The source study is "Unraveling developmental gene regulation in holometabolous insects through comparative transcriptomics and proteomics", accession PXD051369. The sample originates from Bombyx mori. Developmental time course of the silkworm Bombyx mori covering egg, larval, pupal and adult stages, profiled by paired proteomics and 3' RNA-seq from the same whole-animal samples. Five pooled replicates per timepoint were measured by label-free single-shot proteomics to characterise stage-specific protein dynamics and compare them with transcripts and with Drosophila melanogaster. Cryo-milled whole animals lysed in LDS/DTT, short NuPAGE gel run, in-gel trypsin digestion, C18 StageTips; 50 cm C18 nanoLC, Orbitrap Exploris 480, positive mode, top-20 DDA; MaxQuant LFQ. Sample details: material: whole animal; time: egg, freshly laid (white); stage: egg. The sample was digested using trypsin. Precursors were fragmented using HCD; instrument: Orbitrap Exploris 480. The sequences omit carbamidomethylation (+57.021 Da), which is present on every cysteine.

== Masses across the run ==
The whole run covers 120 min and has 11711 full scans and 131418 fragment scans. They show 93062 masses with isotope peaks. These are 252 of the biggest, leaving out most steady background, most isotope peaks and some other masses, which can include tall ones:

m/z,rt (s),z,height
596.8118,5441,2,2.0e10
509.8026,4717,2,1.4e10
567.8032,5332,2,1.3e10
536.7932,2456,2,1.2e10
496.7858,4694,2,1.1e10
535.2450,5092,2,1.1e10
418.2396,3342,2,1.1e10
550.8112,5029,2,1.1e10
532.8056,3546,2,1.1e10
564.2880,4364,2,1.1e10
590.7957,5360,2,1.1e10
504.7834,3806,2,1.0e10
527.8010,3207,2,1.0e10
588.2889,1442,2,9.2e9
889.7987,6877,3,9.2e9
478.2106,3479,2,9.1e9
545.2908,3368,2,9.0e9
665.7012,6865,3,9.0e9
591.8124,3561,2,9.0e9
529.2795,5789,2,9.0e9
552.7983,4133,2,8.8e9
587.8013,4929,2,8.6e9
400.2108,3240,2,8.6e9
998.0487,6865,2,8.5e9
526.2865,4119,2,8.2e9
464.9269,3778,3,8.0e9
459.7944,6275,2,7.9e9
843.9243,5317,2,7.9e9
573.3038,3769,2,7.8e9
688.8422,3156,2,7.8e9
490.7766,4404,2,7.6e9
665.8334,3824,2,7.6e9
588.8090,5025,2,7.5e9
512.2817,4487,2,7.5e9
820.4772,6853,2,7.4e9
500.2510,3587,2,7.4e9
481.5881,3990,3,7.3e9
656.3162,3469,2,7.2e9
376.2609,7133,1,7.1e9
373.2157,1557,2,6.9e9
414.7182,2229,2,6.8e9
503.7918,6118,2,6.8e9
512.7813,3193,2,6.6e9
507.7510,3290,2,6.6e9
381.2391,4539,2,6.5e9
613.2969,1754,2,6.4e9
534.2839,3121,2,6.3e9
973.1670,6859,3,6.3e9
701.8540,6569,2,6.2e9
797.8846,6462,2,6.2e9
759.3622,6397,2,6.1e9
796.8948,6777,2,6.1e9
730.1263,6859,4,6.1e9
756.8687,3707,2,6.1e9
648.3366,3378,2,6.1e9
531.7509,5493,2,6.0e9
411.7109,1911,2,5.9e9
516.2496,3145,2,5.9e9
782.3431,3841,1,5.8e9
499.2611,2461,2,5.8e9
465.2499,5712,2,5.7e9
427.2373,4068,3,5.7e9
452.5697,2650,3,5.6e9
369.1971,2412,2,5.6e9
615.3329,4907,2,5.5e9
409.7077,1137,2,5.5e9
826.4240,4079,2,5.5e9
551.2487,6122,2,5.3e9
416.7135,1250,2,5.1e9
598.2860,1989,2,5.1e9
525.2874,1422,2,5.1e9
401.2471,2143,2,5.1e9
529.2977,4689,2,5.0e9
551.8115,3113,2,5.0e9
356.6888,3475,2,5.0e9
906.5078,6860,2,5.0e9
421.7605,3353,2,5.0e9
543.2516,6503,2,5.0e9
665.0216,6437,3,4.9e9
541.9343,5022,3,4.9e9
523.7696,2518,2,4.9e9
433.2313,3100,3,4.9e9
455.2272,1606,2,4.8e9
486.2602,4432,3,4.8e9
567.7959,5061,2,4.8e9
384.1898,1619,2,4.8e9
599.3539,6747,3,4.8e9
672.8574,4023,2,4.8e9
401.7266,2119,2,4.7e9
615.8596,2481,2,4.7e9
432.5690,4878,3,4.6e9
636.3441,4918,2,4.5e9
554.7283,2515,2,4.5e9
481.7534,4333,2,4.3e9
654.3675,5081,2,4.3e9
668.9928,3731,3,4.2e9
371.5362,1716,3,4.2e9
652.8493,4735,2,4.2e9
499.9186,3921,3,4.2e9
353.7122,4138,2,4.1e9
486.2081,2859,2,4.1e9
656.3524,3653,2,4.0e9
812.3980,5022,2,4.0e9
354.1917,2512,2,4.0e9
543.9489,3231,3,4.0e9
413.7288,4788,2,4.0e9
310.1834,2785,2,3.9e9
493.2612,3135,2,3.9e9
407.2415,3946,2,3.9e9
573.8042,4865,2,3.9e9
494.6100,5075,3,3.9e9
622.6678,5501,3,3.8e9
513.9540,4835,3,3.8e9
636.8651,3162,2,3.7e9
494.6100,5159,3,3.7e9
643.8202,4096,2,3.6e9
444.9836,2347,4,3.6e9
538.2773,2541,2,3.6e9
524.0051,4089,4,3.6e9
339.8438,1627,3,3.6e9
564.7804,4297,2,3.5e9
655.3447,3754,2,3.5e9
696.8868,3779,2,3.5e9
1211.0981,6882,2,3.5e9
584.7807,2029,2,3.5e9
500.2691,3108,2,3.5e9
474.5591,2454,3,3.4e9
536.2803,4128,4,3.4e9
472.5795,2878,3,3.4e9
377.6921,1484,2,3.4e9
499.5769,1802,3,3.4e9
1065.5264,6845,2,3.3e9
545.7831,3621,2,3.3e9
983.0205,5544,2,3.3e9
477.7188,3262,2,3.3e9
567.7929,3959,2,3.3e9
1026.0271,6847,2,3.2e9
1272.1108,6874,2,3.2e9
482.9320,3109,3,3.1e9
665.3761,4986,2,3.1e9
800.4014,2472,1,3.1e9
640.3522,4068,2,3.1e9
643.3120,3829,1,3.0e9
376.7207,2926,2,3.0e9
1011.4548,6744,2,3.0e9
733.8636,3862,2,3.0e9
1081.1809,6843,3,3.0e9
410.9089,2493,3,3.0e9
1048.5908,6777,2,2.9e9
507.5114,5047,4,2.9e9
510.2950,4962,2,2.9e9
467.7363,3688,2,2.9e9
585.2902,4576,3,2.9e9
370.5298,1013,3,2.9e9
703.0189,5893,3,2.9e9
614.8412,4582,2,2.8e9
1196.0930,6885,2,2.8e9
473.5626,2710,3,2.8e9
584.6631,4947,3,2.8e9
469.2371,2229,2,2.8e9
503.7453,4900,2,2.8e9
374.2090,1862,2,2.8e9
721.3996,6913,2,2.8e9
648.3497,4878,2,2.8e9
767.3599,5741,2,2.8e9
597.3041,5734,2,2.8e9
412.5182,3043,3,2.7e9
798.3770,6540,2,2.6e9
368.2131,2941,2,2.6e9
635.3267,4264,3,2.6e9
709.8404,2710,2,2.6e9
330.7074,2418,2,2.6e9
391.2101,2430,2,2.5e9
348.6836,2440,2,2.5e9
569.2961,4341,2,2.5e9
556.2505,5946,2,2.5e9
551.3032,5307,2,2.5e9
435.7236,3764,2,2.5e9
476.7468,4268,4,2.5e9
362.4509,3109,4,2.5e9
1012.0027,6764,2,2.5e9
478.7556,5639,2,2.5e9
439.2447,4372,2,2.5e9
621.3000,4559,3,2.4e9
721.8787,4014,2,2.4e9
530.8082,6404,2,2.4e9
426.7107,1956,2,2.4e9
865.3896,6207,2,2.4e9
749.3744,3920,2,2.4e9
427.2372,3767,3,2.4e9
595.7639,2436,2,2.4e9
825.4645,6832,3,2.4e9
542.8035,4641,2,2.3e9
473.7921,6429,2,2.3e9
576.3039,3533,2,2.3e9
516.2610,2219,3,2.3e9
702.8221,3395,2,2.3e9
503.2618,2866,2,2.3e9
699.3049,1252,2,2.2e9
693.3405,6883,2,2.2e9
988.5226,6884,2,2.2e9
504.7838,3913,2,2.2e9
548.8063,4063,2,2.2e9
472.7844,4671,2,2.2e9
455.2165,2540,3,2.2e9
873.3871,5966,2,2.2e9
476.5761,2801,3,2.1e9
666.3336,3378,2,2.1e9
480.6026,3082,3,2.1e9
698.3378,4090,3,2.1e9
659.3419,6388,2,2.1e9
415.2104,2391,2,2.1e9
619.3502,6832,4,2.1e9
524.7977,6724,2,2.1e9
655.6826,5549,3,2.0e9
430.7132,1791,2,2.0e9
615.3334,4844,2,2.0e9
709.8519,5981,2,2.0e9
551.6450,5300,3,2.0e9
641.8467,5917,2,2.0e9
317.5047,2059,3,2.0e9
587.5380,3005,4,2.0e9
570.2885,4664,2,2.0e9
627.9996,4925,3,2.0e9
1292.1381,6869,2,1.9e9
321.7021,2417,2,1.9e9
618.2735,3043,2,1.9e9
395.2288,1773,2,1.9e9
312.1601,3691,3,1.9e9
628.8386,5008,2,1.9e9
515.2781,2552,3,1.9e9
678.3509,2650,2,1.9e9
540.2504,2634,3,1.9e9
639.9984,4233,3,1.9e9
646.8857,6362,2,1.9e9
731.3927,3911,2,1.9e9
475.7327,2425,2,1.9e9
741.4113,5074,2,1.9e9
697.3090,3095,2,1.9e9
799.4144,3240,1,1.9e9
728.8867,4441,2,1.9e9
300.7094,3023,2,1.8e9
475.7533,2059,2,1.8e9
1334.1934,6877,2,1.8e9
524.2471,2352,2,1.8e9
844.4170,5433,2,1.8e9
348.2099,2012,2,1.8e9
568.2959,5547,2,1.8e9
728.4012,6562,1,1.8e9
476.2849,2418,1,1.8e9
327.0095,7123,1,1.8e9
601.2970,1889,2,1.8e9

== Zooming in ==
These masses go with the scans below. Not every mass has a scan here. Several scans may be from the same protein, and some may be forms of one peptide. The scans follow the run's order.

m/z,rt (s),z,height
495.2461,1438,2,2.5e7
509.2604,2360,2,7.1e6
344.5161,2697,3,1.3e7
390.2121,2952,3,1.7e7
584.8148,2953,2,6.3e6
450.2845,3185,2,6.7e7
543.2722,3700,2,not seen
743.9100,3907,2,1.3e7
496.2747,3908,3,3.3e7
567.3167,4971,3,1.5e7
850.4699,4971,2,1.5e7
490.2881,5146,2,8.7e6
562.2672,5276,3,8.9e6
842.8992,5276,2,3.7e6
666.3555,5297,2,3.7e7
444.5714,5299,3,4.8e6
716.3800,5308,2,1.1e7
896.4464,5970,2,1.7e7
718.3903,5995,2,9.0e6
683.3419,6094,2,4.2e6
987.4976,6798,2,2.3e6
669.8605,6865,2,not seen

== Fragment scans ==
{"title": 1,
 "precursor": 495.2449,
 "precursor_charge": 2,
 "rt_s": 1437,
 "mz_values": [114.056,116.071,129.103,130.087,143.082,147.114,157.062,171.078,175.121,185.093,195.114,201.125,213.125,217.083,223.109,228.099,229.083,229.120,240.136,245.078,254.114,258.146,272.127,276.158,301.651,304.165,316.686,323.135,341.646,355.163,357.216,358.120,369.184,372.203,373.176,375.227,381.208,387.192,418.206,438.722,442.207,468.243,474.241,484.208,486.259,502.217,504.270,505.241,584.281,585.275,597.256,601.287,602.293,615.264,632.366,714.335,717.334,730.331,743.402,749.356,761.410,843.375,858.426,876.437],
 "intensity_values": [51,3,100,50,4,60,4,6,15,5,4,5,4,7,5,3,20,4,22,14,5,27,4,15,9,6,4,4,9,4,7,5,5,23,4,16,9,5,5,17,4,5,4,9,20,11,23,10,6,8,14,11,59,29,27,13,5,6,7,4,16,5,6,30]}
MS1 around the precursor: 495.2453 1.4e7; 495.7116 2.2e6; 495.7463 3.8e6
Top hit: (+42.01)-ADEKEVEK 99%
Assigned peaks: 114.056 is b1; 129.103 is y1-H2O; 130.087 is y1-NH3; 147.114 is y1; 201.125 is int. EV-CO; 217.083 is int. DE-CO; 229.083 is b2; 229.120 is int. EV; 245.078 is int. DE; 258.146 is y2-H2O; 276.158 is y2; 316.686 is y5++; 355.163 is int. DEK-H2O; 357.216 is y3-H2O; 372.203 is y6-H2O++; 373.176 is int. DEK; 375.227 is y3; 381.208 is y6++; 387.192 is int. EKE; 438.722 is y7++; 486.259 is y4-H2O; 502.217 is int. DEKE; 504.270 is y4; 597.256 is b5-H2O; 615.264 is b5; 632.366 is y5; 714.335 is b6; 743.402 is y6-H2O; 761.410 is y6; 843.375 is b7; 858.426 is y7-H2O; 876.437 is y7

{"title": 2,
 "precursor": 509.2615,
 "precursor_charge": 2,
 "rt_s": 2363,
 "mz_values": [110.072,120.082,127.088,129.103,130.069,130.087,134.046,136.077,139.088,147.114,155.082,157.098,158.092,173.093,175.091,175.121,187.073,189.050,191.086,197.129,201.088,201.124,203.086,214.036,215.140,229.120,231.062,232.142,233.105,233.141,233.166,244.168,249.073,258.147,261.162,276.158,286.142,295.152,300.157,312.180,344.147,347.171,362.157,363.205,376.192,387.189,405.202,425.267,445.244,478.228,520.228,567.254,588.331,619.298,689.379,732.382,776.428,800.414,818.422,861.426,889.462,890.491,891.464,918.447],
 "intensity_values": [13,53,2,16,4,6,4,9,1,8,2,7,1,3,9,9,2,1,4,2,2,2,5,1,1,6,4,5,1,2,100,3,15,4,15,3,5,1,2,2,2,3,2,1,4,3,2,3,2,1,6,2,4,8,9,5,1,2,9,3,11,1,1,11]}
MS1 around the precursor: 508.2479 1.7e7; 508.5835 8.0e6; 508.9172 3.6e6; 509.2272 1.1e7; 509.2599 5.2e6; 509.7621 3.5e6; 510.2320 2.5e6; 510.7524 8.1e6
Top hit: VGEIVDEEK 99%
Assigned peaks: 129.103 is a2; 130.087 is y1-NH3; 139.088 is b2-H2O; 147.114 is y1; 157.098 is b2; 258.147 is a3; 276.158 is y2; 286.142 is b3; 387.189 is y3-H2O; 405.202 is y3; 520.228 is y4; 619.298 is y5; 732.382 is y6; 861.426 is y7; 918.447 is y8

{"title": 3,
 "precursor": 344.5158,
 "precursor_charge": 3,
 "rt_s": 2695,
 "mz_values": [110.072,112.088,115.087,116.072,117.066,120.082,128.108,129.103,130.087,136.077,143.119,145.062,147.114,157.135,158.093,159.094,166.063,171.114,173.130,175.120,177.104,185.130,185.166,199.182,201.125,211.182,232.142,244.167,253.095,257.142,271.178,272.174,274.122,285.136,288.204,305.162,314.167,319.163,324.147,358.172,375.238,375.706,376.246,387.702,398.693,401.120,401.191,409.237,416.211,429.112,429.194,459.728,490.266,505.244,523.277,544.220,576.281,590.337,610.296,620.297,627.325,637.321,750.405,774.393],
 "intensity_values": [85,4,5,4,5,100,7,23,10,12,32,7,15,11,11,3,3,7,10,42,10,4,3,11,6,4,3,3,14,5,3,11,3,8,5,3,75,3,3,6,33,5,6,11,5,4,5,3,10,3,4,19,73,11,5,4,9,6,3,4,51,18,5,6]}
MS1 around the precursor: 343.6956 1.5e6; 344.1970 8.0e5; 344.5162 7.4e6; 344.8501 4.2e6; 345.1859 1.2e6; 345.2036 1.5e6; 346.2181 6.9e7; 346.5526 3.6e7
Top hit: ISGFHDSIR 99%
Assigned peaks: 110.072 is imm(H); 112.088 is imm(R-NH3); 117.066 is int. SG-CO; 120.082 is imm(F); 145.062 is int. SG; 158.093 is y1-NH3; 173.130 is a2; 175.120 is y1; 201.125 is b2; 253.095 is int. HD; 257.142 is int. FH-CO; 271.178 is y2-NH3; 285.136 is int. FH; 288.204 is y2; 305.162 is y5-H2O++; 314.167 is y5++; 375.238 is y3; 387.702 is y6++; 416.211 is y7++; 429.194 is int. SGFH; 459.728 is y8++; 490.266 is y4; 610.296 is y5-NH3; 627.325 is y5; 774.393 is y6

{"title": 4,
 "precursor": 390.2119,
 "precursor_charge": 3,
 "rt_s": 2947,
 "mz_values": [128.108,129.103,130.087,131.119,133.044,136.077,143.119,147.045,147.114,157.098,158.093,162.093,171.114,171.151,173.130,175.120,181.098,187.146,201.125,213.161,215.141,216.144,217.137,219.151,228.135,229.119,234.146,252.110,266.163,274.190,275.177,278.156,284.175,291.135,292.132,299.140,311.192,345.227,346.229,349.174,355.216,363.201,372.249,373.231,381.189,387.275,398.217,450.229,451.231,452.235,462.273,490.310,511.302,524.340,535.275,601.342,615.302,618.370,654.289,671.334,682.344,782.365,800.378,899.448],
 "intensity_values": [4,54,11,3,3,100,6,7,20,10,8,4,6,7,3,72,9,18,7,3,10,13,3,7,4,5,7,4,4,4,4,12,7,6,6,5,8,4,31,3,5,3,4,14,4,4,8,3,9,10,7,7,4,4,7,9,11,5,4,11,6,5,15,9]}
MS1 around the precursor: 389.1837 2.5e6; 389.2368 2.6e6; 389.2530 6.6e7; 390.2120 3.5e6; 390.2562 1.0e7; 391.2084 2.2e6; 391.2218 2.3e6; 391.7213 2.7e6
Top hit: LGVVECINHK 99%
Assigned peaks: 129.103 is y1-H2O; 130.087 is y1-NH3; 133.044 is imm(C(cam)); 143.119 is a2; 147.114 is y1; 171.114 is b2; 266.163 is y2-H2O; 284.175 is y2; 381.189 is y3-NH3; 398.217 is y3; 450.229 is y7++; 511.302 is y4; 671.334 is y5; 782.365 is y6-H2O; 800.378 is y6; 899.448 is y7

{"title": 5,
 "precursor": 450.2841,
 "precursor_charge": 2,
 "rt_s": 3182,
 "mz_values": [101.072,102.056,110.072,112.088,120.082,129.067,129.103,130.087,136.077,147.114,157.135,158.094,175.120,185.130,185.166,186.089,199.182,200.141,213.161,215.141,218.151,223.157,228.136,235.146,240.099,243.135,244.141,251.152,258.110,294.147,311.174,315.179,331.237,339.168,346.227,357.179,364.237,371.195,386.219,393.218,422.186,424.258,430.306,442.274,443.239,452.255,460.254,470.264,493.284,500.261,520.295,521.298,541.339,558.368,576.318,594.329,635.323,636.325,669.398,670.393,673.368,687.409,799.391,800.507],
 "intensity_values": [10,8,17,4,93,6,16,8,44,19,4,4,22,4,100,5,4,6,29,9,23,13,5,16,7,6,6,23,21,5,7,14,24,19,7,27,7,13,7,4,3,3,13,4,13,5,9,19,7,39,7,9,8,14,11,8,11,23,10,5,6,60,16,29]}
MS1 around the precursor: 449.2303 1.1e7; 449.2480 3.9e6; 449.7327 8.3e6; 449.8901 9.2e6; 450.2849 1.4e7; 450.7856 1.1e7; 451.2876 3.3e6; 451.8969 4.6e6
Top hit: VLEQVIAK 99%
Assigned peaks: 101.072 is imm(Q); 102.056 is imm(E); 129.103 is y1-H2O; 130.087 is y1-NH3; 147.114 is y1; 185.166 is a2; 200.141 is y2-H2O; 213.161 is b2; 218.151 is y2; 331.237 is y3; 339.168 is int. EQV-H2O; 357.179 is int. EQV; 371.195 is int. LEQ; 430.306 is y4; 452.255 is b4-H2O; 470.264 is b4; 541.339 is y5-NH3; 558.368 is y5; 669.398 is y6-H2O; 687.409 is y6

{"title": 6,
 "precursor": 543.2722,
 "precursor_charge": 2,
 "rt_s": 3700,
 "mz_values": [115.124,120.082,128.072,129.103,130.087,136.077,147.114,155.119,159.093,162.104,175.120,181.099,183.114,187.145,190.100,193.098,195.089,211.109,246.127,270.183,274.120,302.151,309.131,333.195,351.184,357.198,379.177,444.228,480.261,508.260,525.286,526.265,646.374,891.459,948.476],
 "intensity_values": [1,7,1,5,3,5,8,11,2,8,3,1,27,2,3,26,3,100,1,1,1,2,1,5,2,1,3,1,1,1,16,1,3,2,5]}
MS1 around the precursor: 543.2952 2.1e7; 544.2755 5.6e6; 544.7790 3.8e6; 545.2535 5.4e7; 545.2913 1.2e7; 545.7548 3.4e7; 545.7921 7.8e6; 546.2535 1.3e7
Top hit: HGNMPFNLR 90%
Assigned peaks: 120.082 is imm(F); 175.120 is y1; 195.089 is b2; 309.131 is b3; 646.374 is y5; 891.459 is y7; 948.476 is y8

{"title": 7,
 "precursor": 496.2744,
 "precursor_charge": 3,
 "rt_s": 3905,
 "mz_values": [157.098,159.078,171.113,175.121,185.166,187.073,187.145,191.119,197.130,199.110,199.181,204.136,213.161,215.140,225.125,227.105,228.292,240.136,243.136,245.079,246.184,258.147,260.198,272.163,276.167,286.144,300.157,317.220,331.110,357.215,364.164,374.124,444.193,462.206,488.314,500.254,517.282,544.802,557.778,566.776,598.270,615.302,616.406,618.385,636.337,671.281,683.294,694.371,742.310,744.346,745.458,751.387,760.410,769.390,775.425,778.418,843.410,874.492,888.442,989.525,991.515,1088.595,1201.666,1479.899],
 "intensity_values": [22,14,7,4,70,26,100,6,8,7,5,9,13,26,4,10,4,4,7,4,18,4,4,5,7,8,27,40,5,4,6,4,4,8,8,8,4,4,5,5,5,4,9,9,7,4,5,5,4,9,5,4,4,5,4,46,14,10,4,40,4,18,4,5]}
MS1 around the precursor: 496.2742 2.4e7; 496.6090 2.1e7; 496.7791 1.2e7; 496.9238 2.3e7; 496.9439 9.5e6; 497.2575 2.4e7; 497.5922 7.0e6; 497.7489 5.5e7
Compared with scan 2, the neutral mass is about 469.29 Da heavier. Shared peaks include scan 2's b2 and b3. Moved by the same mass: that scan's y1 to 616.406 (y5 here), y2 to 745.458 (y6 here), y3 to 874.492 (y7 here), y4 to 989.525 (y8 here), y5 to 1088.595 (y9 here).
Top hit: VGEIVDEEKLEVK 99%
Assigned peaks: 157.098 is b2; 246.184 is y2; 258.147 is a3; 286.144 is b3; 300.157 is int. GEI; 357.215 is y3-H2O; 374.124 is int. DEE; 488.314 is y4; 500.254 is b9++; 544.802 is y9++; 616.406 is y5; 694.371 is y12++; 745.458 is y6; 874.492 is y7; 989.525 is y8; 1088.595 is y9; 1201.666 is y10

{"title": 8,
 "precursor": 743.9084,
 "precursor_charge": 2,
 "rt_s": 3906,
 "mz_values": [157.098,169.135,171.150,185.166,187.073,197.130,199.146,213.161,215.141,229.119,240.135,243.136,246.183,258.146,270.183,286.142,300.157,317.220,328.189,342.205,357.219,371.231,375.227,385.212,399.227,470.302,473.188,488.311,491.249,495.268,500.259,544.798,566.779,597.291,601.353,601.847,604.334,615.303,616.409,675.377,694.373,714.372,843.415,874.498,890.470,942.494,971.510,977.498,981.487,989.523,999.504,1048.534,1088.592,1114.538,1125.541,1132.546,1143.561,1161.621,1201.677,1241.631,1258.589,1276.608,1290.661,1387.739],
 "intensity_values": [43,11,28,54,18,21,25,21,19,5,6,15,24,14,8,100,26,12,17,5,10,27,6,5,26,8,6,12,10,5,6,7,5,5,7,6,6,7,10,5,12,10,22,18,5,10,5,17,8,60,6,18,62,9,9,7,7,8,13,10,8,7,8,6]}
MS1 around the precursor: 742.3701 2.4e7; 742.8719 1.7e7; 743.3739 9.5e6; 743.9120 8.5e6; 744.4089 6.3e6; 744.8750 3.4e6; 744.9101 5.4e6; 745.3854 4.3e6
Same neutral mass as scan 7, at another charge and at about the same time. Shared peaks include that scan's y4, y5, y7, y8, y9, y9++, y10 and y12++.
Top hit: VGEIVDEEKLEVK 99%
Assigned peaks: 157.098 is b2; 185.166 is int. IV-CO; 187.073 is int. GE; 213.161 is int. IV; 215.141 is int. EI-CO; 229.119 is int. EV; 243.136 is int. EI; 246.183 is y2; 258.146 is a3; 286.142 is b3; 300.157 is int. GEI; 328.189 is int. IVD; 342.205 is int. EIV; 357.219 is y3-H2O; 371.231 is a4; 375.227 is y3; 399.227 is b4; 470.302 is y4-H2O; 473.188 is int. VDEE; 488.311 is y4; 491.249 is b9-H2O++; 495.268 is y8++; 500.259 is b9++; 544.798 is y9++; 616.409 is y5; 694.373 is y12++; 874.498 is y7; 971.510 is y8-H2O; 981.487 is b9-H2O; 989.523 is y8; 999.504 is b9; 1088.592 is y9; 1201.677 is y10; 1241.631 is b11; 1387.739 is y12

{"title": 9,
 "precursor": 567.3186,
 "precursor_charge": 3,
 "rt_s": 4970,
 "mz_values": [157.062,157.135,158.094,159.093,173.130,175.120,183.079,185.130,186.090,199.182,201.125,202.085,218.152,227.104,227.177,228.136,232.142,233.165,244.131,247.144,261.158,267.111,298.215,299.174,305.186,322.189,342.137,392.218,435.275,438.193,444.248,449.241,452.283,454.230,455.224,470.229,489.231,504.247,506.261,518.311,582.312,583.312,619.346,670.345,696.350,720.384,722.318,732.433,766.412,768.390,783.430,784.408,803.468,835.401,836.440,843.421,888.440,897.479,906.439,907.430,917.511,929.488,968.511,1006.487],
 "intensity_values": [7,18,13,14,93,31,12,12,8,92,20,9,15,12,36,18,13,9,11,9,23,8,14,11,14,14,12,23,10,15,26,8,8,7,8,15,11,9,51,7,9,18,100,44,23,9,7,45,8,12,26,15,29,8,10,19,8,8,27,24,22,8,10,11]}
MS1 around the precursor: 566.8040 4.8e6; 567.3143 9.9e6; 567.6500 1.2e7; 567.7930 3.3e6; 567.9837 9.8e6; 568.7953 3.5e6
Top hit: SIKDPELNALLNSSAK 90%
Assigned peaks: 157.135 is int. AL-CO; 158.094 is int. NA-CO; 173.130 is a2; 185.130 is int. AL; 186.090 is int. NA; 199.182 is int. LL-CO; 201.125 is b2; 202.085 is int. NS; 218.152 is y2; 227.104 is int. PE; 227.177 is int. LL; 228.136 is int. LN; 244.131 is int. KD; 298.215 is int. ALL; 299.174 is int. LNA; 305.186 is y3; 392.218 is y4; 444.248 is b4; 449.241 is b8++; 454.230 is int. PELN; 470.229 is int. KDPE; 489.231 is y5-NH3; 506.261 is y5; 619.346 is y6; 670.345 is b6; 732.433 is y7; 783.430 is b7; 803.468 is y8; 897.479 is b8; 917.511 is y9; 968.511 is b9

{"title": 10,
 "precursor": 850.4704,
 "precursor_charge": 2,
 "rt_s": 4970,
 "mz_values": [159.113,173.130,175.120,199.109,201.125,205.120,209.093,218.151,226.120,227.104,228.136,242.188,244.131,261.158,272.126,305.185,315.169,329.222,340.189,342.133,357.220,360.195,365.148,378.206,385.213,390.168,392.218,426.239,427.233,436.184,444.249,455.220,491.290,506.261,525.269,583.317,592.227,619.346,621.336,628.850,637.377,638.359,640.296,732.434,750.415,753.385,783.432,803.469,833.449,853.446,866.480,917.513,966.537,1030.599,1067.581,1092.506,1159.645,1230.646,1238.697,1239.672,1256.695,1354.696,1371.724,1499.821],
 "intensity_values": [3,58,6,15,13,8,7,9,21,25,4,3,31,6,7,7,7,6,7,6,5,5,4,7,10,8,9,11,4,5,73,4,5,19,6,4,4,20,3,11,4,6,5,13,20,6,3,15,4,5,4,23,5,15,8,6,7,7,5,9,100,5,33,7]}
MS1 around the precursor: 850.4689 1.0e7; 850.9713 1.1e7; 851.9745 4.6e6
The same neutral mass as scan 9, at another charge and at about the same time. Recurring here: that scan's y2, y3, y4, y5, y6, y7, y8 and y9.
Top hit: SIKDPELNALLNSSAK 99%
Assigned peaks: 173.130 is a2; 199.109 is int. PE-CO; 201.125 is b2; 209.093 is int. PE-H2O; 218.151 is y2; 227.104 is int. PE; 228.136 is int. LN; 242.188 is int. IK; 244.131 is int. KD; 305.185 is y3; 315.169 is int. LNS; 329.222 is b3; 340.189 is int. PEL; 342.133 is int. DPE; 392.218 is y4; 426.239 is b4-H2O; 444.249 is b4; 455.220 is int. DPEL; 506.261 is y5; 525.269 is int. PELNA; 619.346 is y6; 628.850 is y12++; 638.359 is int. PELNAL; 732.434 is y7; 750.415 is y14++; 783.432 is b7; 803.469 is y8; 917.513 is y9; 1030.599 is y10; 1159.645 is y11; 1239.672 is y12-NH3; 1256.695 is y12; 1354.696 is y13-NH3; 1371.724 is y13; 1499.821 is y14

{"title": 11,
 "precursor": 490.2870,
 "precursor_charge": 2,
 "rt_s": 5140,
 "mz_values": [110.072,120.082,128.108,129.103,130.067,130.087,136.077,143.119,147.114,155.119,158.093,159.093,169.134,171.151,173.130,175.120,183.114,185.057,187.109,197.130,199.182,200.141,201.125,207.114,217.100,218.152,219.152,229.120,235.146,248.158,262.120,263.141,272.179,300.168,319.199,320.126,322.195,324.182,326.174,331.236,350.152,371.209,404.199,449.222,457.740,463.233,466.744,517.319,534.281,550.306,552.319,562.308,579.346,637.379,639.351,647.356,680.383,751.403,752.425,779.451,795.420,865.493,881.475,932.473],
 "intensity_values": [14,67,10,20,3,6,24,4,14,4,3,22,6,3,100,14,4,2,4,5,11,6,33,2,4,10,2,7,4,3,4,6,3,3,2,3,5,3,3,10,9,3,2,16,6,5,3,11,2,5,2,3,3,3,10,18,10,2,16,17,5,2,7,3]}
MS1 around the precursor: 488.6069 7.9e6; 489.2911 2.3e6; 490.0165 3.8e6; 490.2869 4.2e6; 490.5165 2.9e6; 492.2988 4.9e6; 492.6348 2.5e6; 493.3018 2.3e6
Top hit: TVVYWLAK 99%
Assigned peaks: 129.103 is y1-H2O; 130.087 is y1-NH3; 136.077 is imm(Y); 147.114 is y1; 159.093 is imm(W); 173.130 is a2; 183.114 is b2-H2O; 200.141 is y2-H2O; 201.125 is b2; 218.152 is y2; 235.146 is int. VY-CO; 263.141 is int. VY; 331.236 is y3; 350.152 is int. YW; 371.209 is int. WLA; 449.222 is int. VYW; 517.319 is y4; 562.308 is int. VYWL; 680.383 is y5; 779.451 is y6

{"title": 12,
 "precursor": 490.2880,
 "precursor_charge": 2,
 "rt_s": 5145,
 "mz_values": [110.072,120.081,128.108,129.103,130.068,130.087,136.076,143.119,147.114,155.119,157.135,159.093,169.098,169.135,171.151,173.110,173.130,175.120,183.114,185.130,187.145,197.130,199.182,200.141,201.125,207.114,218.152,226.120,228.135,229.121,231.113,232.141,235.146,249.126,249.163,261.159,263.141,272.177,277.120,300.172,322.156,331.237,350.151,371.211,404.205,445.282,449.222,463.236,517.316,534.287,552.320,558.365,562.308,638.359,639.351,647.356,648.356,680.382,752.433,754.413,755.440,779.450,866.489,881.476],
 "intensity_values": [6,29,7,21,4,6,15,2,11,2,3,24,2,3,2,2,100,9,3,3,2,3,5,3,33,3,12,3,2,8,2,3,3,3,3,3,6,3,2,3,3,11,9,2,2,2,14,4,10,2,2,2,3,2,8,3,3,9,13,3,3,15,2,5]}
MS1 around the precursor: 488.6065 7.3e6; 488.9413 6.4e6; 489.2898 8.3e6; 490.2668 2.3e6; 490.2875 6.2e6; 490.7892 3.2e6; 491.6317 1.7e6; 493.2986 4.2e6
Same precursor as scan 11 and at about the same time. The peaks in common include scan 11's b2, y1, y2, y3, y4, y5 and y6.
Top hit: TVVYWLAK 99%
Assigned peaks: 129.103 is y1-H2O; 130.087 is y1-NH3; 136.076 is imm(Y); 147.114 is y1; 157.135 is int. LA-CO; 159.093 is imm(W); 173.130 is a2; 183.114 is b2-H2O; 185.130 is int. LA; 200.141 is y2-H2O; 201.125 is b2; 218.152 is y2; 235.146 is int. VY-CO; 263.141 is int. VY; 272.177 is int. WL-CO; 300.172 is int. WL; 322.156 is int. YW-CO; 331.237 is y3; 350.151 is int. YW; 371.211 is int. WLA; 449.222 is int. VYW; 463.236 is int. YWL; 517.316 is y4; 562.308 is int. VYWL; 680.382 is y5; 779.450 is y6
Likely also present: VEISTYLR, charge 2, m/z 490.78; its peaks: 175.120 is y1; 229.121 is b2; 552.320 is y4; 639.351 is y5; 752.433 is y6; 881.476 is y7

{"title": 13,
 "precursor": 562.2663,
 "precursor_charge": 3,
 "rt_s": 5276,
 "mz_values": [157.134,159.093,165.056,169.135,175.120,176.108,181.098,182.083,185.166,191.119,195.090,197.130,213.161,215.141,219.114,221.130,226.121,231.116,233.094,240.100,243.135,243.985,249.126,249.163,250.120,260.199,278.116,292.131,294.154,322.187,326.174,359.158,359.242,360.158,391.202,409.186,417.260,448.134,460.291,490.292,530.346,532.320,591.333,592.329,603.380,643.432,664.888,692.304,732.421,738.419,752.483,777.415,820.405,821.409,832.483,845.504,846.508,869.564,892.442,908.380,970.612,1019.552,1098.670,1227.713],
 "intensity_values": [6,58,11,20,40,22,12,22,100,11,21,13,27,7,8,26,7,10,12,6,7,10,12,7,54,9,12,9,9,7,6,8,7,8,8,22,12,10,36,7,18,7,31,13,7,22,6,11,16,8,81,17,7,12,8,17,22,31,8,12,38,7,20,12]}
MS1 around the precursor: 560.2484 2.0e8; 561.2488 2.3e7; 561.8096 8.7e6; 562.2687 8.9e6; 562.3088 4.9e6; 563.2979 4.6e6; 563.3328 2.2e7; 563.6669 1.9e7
Top hit: GHVDPGETDWMTALR 99%
Assigned peaks: 159.093 is imm(W); 175.120 is y1; 195.090 is b2; 359.242 is y3; 409.186 is b4; 460.291 is y4; 591.333 is y5; 692.304 is b7; 777.415 is y6; 892.442 is y7; 908.380 is b9
Likely also present: NYLELTELK, charge 2, m/z 561.81; its peaks: 260.199 is y2; 278.116 is b2; 391.202 is b3; 490.292 is y4; 732.421 is y6; 845.504 is y7

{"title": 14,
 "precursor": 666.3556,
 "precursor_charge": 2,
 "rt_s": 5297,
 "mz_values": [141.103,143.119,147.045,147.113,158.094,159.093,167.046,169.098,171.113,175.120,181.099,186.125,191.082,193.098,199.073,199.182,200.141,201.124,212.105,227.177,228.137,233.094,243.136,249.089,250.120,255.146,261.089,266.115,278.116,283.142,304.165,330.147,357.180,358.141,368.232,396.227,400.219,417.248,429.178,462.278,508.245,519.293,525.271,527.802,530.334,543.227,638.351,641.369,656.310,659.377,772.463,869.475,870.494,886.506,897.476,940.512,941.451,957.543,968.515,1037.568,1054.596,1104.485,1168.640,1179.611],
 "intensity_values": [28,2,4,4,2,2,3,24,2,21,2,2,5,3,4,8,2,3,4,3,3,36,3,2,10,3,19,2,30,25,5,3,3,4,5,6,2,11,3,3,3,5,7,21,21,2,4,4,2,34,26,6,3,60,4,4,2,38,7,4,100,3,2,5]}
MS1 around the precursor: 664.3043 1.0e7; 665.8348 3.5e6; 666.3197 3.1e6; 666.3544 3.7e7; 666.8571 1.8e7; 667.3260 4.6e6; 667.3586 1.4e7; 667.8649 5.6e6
Top hit: YNPANLEILER 99%
Assigned peaks: 141.103 is int. PA-CO; 158.094 is y1-NH3; 169.098 is int. PA; 175.120 is y1; 199.182 is int. IL-CO; 200.141 is int. NL-CO; 212.105 is int. NP; 227.177 is int. IL; 228.137 is int. NL; 243.136 is int. LE; 250.120 is a2; 261.089 is b2-NH3; 278.116 is b2; 283.142 is int. NPA; 304.165 is y2; 357.180 is int. NLE; 358.141 is b3-NH3; 396.227 is int. PANL; 400.219 is y3-NH3; 417.248 is y3; 429.178 is b4-NH3; 519.293 is y9-NH3++; 525.271 is int. PANLE; 527.802 is y9++; 530.334 is y4; 543.227 is b5-NH3; 638.351 is int. PANLEI; 641.369 is y5-H2O; 656.310 is b6-NH3; 659.377 is y5; 772.463 is y6; 869.475 is y7-NH3; 886.506 is y7; 940.512 is y8-NH3; 957.543 is y8; 1037.568 is y9-NH3; 1054.596 is y9; 1168.640 is y10

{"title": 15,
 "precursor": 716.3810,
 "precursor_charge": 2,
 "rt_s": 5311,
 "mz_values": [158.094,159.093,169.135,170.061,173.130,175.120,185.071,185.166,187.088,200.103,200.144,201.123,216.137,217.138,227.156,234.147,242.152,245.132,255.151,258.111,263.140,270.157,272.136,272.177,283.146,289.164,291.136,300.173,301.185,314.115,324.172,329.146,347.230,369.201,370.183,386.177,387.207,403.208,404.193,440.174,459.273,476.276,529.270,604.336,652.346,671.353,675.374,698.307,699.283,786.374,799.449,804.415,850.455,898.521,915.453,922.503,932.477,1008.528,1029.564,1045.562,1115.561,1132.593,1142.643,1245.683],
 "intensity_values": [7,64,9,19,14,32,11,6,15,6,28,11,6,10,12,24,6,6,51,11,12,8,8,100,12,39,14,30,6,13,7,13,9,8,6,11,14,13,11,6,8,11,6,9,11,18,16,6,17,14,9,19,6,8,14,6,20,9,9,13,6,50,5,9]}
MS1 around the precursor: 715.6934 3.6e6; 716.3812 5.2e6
Top hit: WLSLQEAQEISK 99%
Assigned peaks: 159.093 is imm(W); 173.130 is int. LS-CO; 200.103 is int. AQ; 201.123 is int. LS; 216.137 is y2-H2O; 234.147 is y2; 242.152 is int. LQ; 258.111 is int. QE; 272.177 is a2; 300.173 is b2; 329.146 is int. QEA; 347.230 is y3; 387.207 is b3; 476.276 is y4; 604.336 is y5; 675.374 is y6; 804.415 is y7; 915.453 is y8-NH3; 932.477 is y8; 1045.562 is y9; 1115.561 is y10-NH3; 1132.593 is y10; 1245.683 is y11

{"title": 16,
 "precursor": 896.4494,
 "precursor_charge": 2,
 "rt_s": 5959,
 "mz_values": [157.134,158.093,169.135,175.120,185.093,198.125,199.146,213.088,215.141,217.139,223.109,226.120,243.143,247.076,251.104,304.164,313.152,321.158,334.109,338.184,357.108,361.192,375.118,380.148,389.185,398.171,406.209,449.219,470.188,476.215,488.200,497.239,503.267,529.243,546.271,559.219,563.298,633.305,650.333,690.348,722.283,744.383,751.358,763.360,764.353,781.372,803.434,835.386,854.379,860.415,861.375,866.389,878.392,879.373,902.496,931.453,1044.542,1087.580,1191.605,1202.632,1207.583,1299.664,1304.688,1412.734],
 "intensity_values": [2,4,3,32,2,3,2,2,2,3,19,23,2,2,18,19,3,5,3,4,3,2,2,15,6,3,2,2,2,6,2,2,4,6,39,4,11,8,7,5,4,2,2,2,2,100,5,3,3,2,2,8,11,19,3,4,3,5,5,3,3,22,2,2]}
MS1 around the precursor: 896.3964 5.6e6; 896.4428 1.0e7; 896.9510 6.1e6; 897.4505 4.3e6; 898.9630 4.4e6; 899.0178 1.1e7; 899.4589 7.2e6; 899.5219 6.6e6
Top hit: DDGSLIFIANQDENIK 90%
Assigned peaks: 357.108 is b4-H2O; 375.118 is b4; 470.188 is b5-H2O; 488.200 is b5; 860.415 is y7; 931.453 is y8; 1044.542 is y9; 1191.605 is y10; 1304.688 is y11

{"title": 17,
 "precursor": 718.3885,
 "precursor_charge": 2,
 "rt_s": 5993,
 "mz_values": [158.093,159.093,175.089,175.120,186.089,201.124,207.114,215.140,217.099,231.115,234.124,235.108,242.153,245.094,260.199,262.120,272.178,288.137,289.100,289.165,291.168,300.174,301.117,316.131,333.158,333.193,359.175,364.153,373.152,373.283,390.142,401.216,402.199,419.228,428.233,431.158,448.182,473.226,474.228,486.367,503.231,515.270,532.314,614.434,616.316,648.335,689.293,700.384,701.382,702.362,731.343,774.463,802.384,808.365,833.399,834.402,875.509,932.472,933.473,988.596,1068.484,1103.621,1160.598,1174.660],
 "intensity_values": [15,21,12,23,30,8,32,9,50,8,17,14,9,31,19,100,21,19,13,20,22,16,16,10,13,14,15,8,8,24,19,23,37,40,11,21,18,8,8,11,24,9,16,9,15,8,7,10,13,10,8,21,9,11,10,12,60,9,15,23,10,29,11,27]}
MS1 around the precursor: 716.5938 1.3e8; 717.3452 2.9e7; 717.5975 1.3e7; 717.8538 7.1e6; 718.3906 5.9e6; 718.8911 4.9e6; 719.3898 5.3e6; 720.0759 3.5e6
Top hit: FNADITCQILLK 99%
Assigned peaks: 234.124 is a2; 245.094 is b2-NH3; 260.199 is y2; 262.120 is b2; 301.117 is int. NAD; 316.131 is b3-NH3; 333.158 is b3; 373.283 is y3; 431.158 is b4-NH3; 448.182 is b4; 486.367 is y4; 503.231 is int. ITCQ; 515.270 is int. CQIL; 614.434 is y5; 774.463 is y6; 875.509 is y7; 988.596 is y8; 1103.621 is y9; 1174.660 is y10

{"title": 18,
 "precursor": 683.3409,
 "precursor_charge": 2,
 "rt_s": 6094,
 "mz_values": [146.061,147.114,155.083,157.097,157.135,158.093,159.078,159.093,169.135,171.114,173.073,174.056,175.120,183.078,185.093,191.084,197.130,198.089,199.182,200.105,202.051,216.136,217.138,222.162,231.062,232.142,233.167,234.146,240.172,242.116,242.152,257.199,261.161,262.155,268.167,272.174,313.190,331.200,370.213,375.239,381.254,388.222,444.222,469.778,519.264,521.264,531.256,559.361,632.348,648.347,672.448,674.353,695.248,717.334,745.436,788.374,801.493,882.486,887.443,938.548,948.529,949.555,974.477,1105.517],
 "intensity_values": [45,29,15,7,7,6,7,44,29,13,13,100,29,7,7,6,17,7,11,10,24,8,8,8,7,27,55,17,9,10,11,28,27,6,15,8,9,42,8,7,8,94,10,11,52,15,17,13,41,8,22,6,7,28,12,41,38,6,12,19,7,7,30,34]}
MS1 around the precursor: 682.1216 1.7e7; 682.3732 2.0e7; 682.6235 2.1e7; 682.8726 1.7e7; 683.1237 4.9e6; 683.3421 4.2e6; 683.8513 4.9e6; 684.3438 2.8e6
Top hit: FIMSVAWSPDGR 99%
Assigned peaks: 158.093 is y1-NH3; 159.093 is imm(W); 175.120 is y1; 232.142 is y2; 233.167 is a2; 261.161 is b2; 444.222 is y4; 531.256 is y5; 717.334 is y6; 788.374 is y7; 887.443 is y8; 974.477 is y9; 1105.517 is y10

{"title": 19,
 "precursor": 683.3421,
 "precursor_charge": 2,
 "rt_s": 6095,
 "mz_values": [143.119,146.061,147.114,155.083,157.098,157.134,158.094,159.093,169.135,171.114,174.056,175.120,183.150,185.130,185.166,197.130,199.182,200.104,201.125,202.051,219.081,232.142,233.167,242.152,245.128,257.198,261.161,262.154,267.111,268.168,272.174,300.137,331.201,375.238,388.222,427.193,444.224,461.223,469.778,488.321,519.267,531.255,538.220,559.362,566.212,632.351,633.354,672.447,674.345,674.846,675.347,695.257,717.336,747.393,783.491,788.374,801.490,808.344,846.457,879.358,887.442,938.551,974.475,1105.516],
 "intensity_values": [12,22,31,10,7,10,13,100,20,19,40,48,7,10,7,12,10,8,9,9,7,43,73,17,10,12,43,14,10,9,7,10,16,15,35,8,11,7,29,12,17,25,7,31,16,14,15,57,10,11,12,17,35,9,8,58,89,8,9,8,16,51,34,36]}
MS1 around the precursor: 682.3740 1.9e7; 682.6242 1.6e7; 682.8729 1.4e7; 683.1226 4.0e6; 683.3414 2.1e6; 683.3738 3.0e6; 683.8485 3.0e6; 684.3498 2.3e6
Same precursor as scan 18 and at about the same time. The peaks in common include scan 18's y2, y4, y5, y6, y7, y8, y9 and y10.
Top hit: FIMSVAWSPDGR 90%
Assigned peaks: 158.094 is y1-NH3; 159.093 is imm(W); 175.120 is y1; 232.142 is y2; 233.167 is a2; 261.161 is b2; 427.193 is y4-NH3; 444.224 is y4; 461.223 is b4-H2O; 531.255 is y5; 717.336 is y6; 788.374 is y7; 887.442 is y8; 974.475 is y9; 1105.516 is y10

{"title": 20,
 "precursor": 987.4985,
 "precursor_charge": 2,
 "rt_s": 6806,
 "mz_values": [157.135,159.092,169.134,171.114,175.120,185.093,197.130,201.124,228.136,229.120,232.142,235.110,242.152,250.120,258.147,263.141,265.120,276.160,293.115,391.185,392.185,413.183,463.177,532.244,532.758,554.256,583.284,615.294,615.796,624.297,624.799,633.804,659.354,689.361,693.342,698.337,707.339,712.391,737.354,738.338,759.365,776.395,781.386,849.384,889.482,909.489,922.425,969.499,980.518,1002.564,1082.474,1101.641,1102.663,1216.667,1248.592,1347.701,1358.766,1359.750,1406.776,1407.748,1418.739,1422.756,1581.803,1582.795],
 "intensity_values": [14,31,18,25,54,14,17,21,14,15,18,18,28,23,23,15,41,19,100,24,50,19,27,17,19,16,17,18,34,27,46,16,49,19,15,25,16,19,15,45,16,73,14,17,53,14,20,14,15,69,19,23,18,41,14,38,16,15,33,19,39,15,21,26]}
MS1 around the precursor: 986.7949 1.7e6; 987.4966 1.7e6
Top hit: YEVYAMDVLISTGEAVGR as its M+1 isotope 99%
Assigned peaks: 175.120 is y1; 228.136 is int. AVG; 232.142 is y2; 265.120 is a2; 293.115 is b2; 392.185 is b3; 689.361 is y7; 759.365 is y8-NH3; 776.395 is y8; 889.482 is y9; 1002.564 is y10; 1101.641 is y11; 1216.667 is y12; 1347.701 is y13; 1418.739 is y14; 1581.803 is y15; 1582.795 is y15 isotope

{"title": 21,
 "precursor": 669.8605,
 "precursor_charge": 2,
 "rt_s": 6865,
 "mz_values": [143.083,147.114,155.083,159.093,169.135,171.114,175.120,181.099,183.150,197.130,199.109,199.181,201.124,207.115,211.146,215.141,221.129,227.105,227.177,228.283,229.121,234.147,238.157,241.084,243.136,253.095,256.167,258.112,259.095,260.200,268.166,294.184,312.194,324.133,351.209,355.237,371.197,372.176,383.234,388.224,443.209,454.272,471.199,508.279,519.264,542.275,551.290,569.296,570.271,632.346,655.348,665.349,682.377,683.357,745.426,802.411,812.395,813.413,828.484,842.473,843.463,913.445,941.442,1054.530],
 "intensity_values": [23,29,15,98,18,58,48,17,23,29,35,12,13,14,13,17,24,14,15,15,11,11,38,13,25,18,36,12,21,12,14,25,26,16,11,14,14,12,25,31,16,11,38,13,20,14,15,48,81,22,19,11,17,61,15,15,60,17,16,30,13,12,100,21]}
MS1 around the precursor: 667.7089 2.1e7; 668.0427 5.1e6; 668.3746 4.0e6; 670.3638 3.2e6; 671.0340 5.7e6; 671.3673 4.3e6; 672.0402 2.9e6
Top hit: QGRRGQAGGQAPR 50%
Assigned peaks: 175.120 is y1; 665.349 is b6-H2O; 683.357 is b6

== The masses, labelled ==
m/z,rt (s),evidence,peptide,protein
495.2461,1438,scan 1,(+42.01)-ADEKEVEK,Peptidase M24 domain-containing protein (A0A8R2AWE7)
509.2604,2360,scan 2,VGEIVDEEK,Cytochrome b5 (Q1HQ61)
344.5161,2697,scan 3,ISGFHDSIR,Eukaryotic translation initiation factor 3 subunit K (Q1HPS4)
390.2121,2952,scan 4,LGVVECINHK,Peptidase M24 domain-containing protein (A0A8R2AWE7)
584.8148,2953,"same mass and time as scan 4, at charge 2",LGVVECINHK,Peptidase M24 domain-containing protein (A0A8R2AWE7)
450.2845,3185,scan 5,VLEQVIAK,Peptidase M24 domain-containing protein (A0A8R2AWE7)
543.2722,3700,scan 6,HGNMPFNLR,Peptidase M24 domain-containing protein (A0A8R2AWE7)
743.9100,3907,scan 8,VGEIVDEEKLEVK,Cytochrome b5 (Q1HQ61)
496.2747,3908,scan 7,VGEIVDEEKLEVK,Cytochrome b5 (Q1HQ61)
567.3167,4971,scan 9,SIKDPELNALLNSSAK,Peptidase M24 domain-containing protein (A0A8R2AWE7)
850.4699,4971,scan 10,SIKDPELNALLNSSAK,Peptidase M24 domain-containing protein (A0A8R2AWE7)
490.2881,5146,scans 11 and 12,TVVYWLAK,Bis(5'-nucleosyl)-tetraphosphatase [asymmetrical] (A0A8R2GAF3)
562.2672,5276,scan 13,GHVDPGETDWMTALR,Bis(5'-nucleosyl)-tetraphosphatase [asymmetrical] (A0A8R2GAF3)
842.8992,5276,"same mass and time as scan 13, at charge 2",GHVDPGETDWMTALR,Bis(5'-nucleosyl)-tetraphosphatase [asymmetrical] (A0A8R2GAF3)
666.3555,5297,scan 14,YNPANLEILER,Eukaryotic translation initiation factor 3 subunit K (Q1HPS4)
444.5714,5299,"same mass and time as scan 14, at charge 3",YNPANLEILER,Eukaryotic translation initiation factor 3 subunit K (Q1HPS4)
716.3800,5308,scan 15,WLSLQEAQEISK,Bis(5'-nucleosyl)-tetraphosphatase [asymmetrical] (A0A8R2GAF3)
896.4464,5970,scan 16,DDGSLIFIANQDENIK,Eukaryotic translation initiation factor 3 subunit K (Q1HPS4)
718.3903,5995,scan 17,FNADITCQILLK,Eukaryotic translation initiation factor 3 subunit K (Q1HPS4)
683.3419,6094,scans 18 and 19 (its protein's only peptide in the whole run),FIMSVAWSPDGR,WD repeat domain 61 (Q2F639) (rests on one peptide)
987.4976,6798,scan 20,YEVYAMDVLISTGEAVGR as its M+1 isotope,Peptidase M24 domain-containing protein (A0A8R2AWE7)
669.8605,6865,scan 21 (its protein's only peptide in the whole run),QGRRGQAGGQAPR (only a guess),"Uncharacterized protein (A0A8R2RCG2), if the peptide is right (rests on one peptide)"

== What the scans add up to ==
- Scans 1, 4, 5, 6, 9, 10 and 20: 6 peptides of Peptidase M24 domain-containing protein (101746307, A0A8R2AWE7). These scans cover residues 2-9, 30-37, 217-234, 268-276, 286-295 and 343-358 of its 379 residues.
- Scans 2, 7 and 8: 2 peptides of Cytochrome b5 (100134922, Q1HQ61). These scans cover residues 75-87 of its 128 residues.
- Scans 3, 14, 16 and 17: 4 peptides of Eukaryotic translation initiation factor 3 subunit K (Q1HPS4). These scans cover residues 23-33, 63-74, 133-141 and 183-198 of its 218 residues.
- Scans 11, 12, 13 and 15: 3 peptides of Bis(5'-nucleosyl)-tetraphosphatase [asymmetrical] (101741900, A0A8R2GAF3). These scans cover residues 38-52, 85-92 and 111-122 of its 140 residues.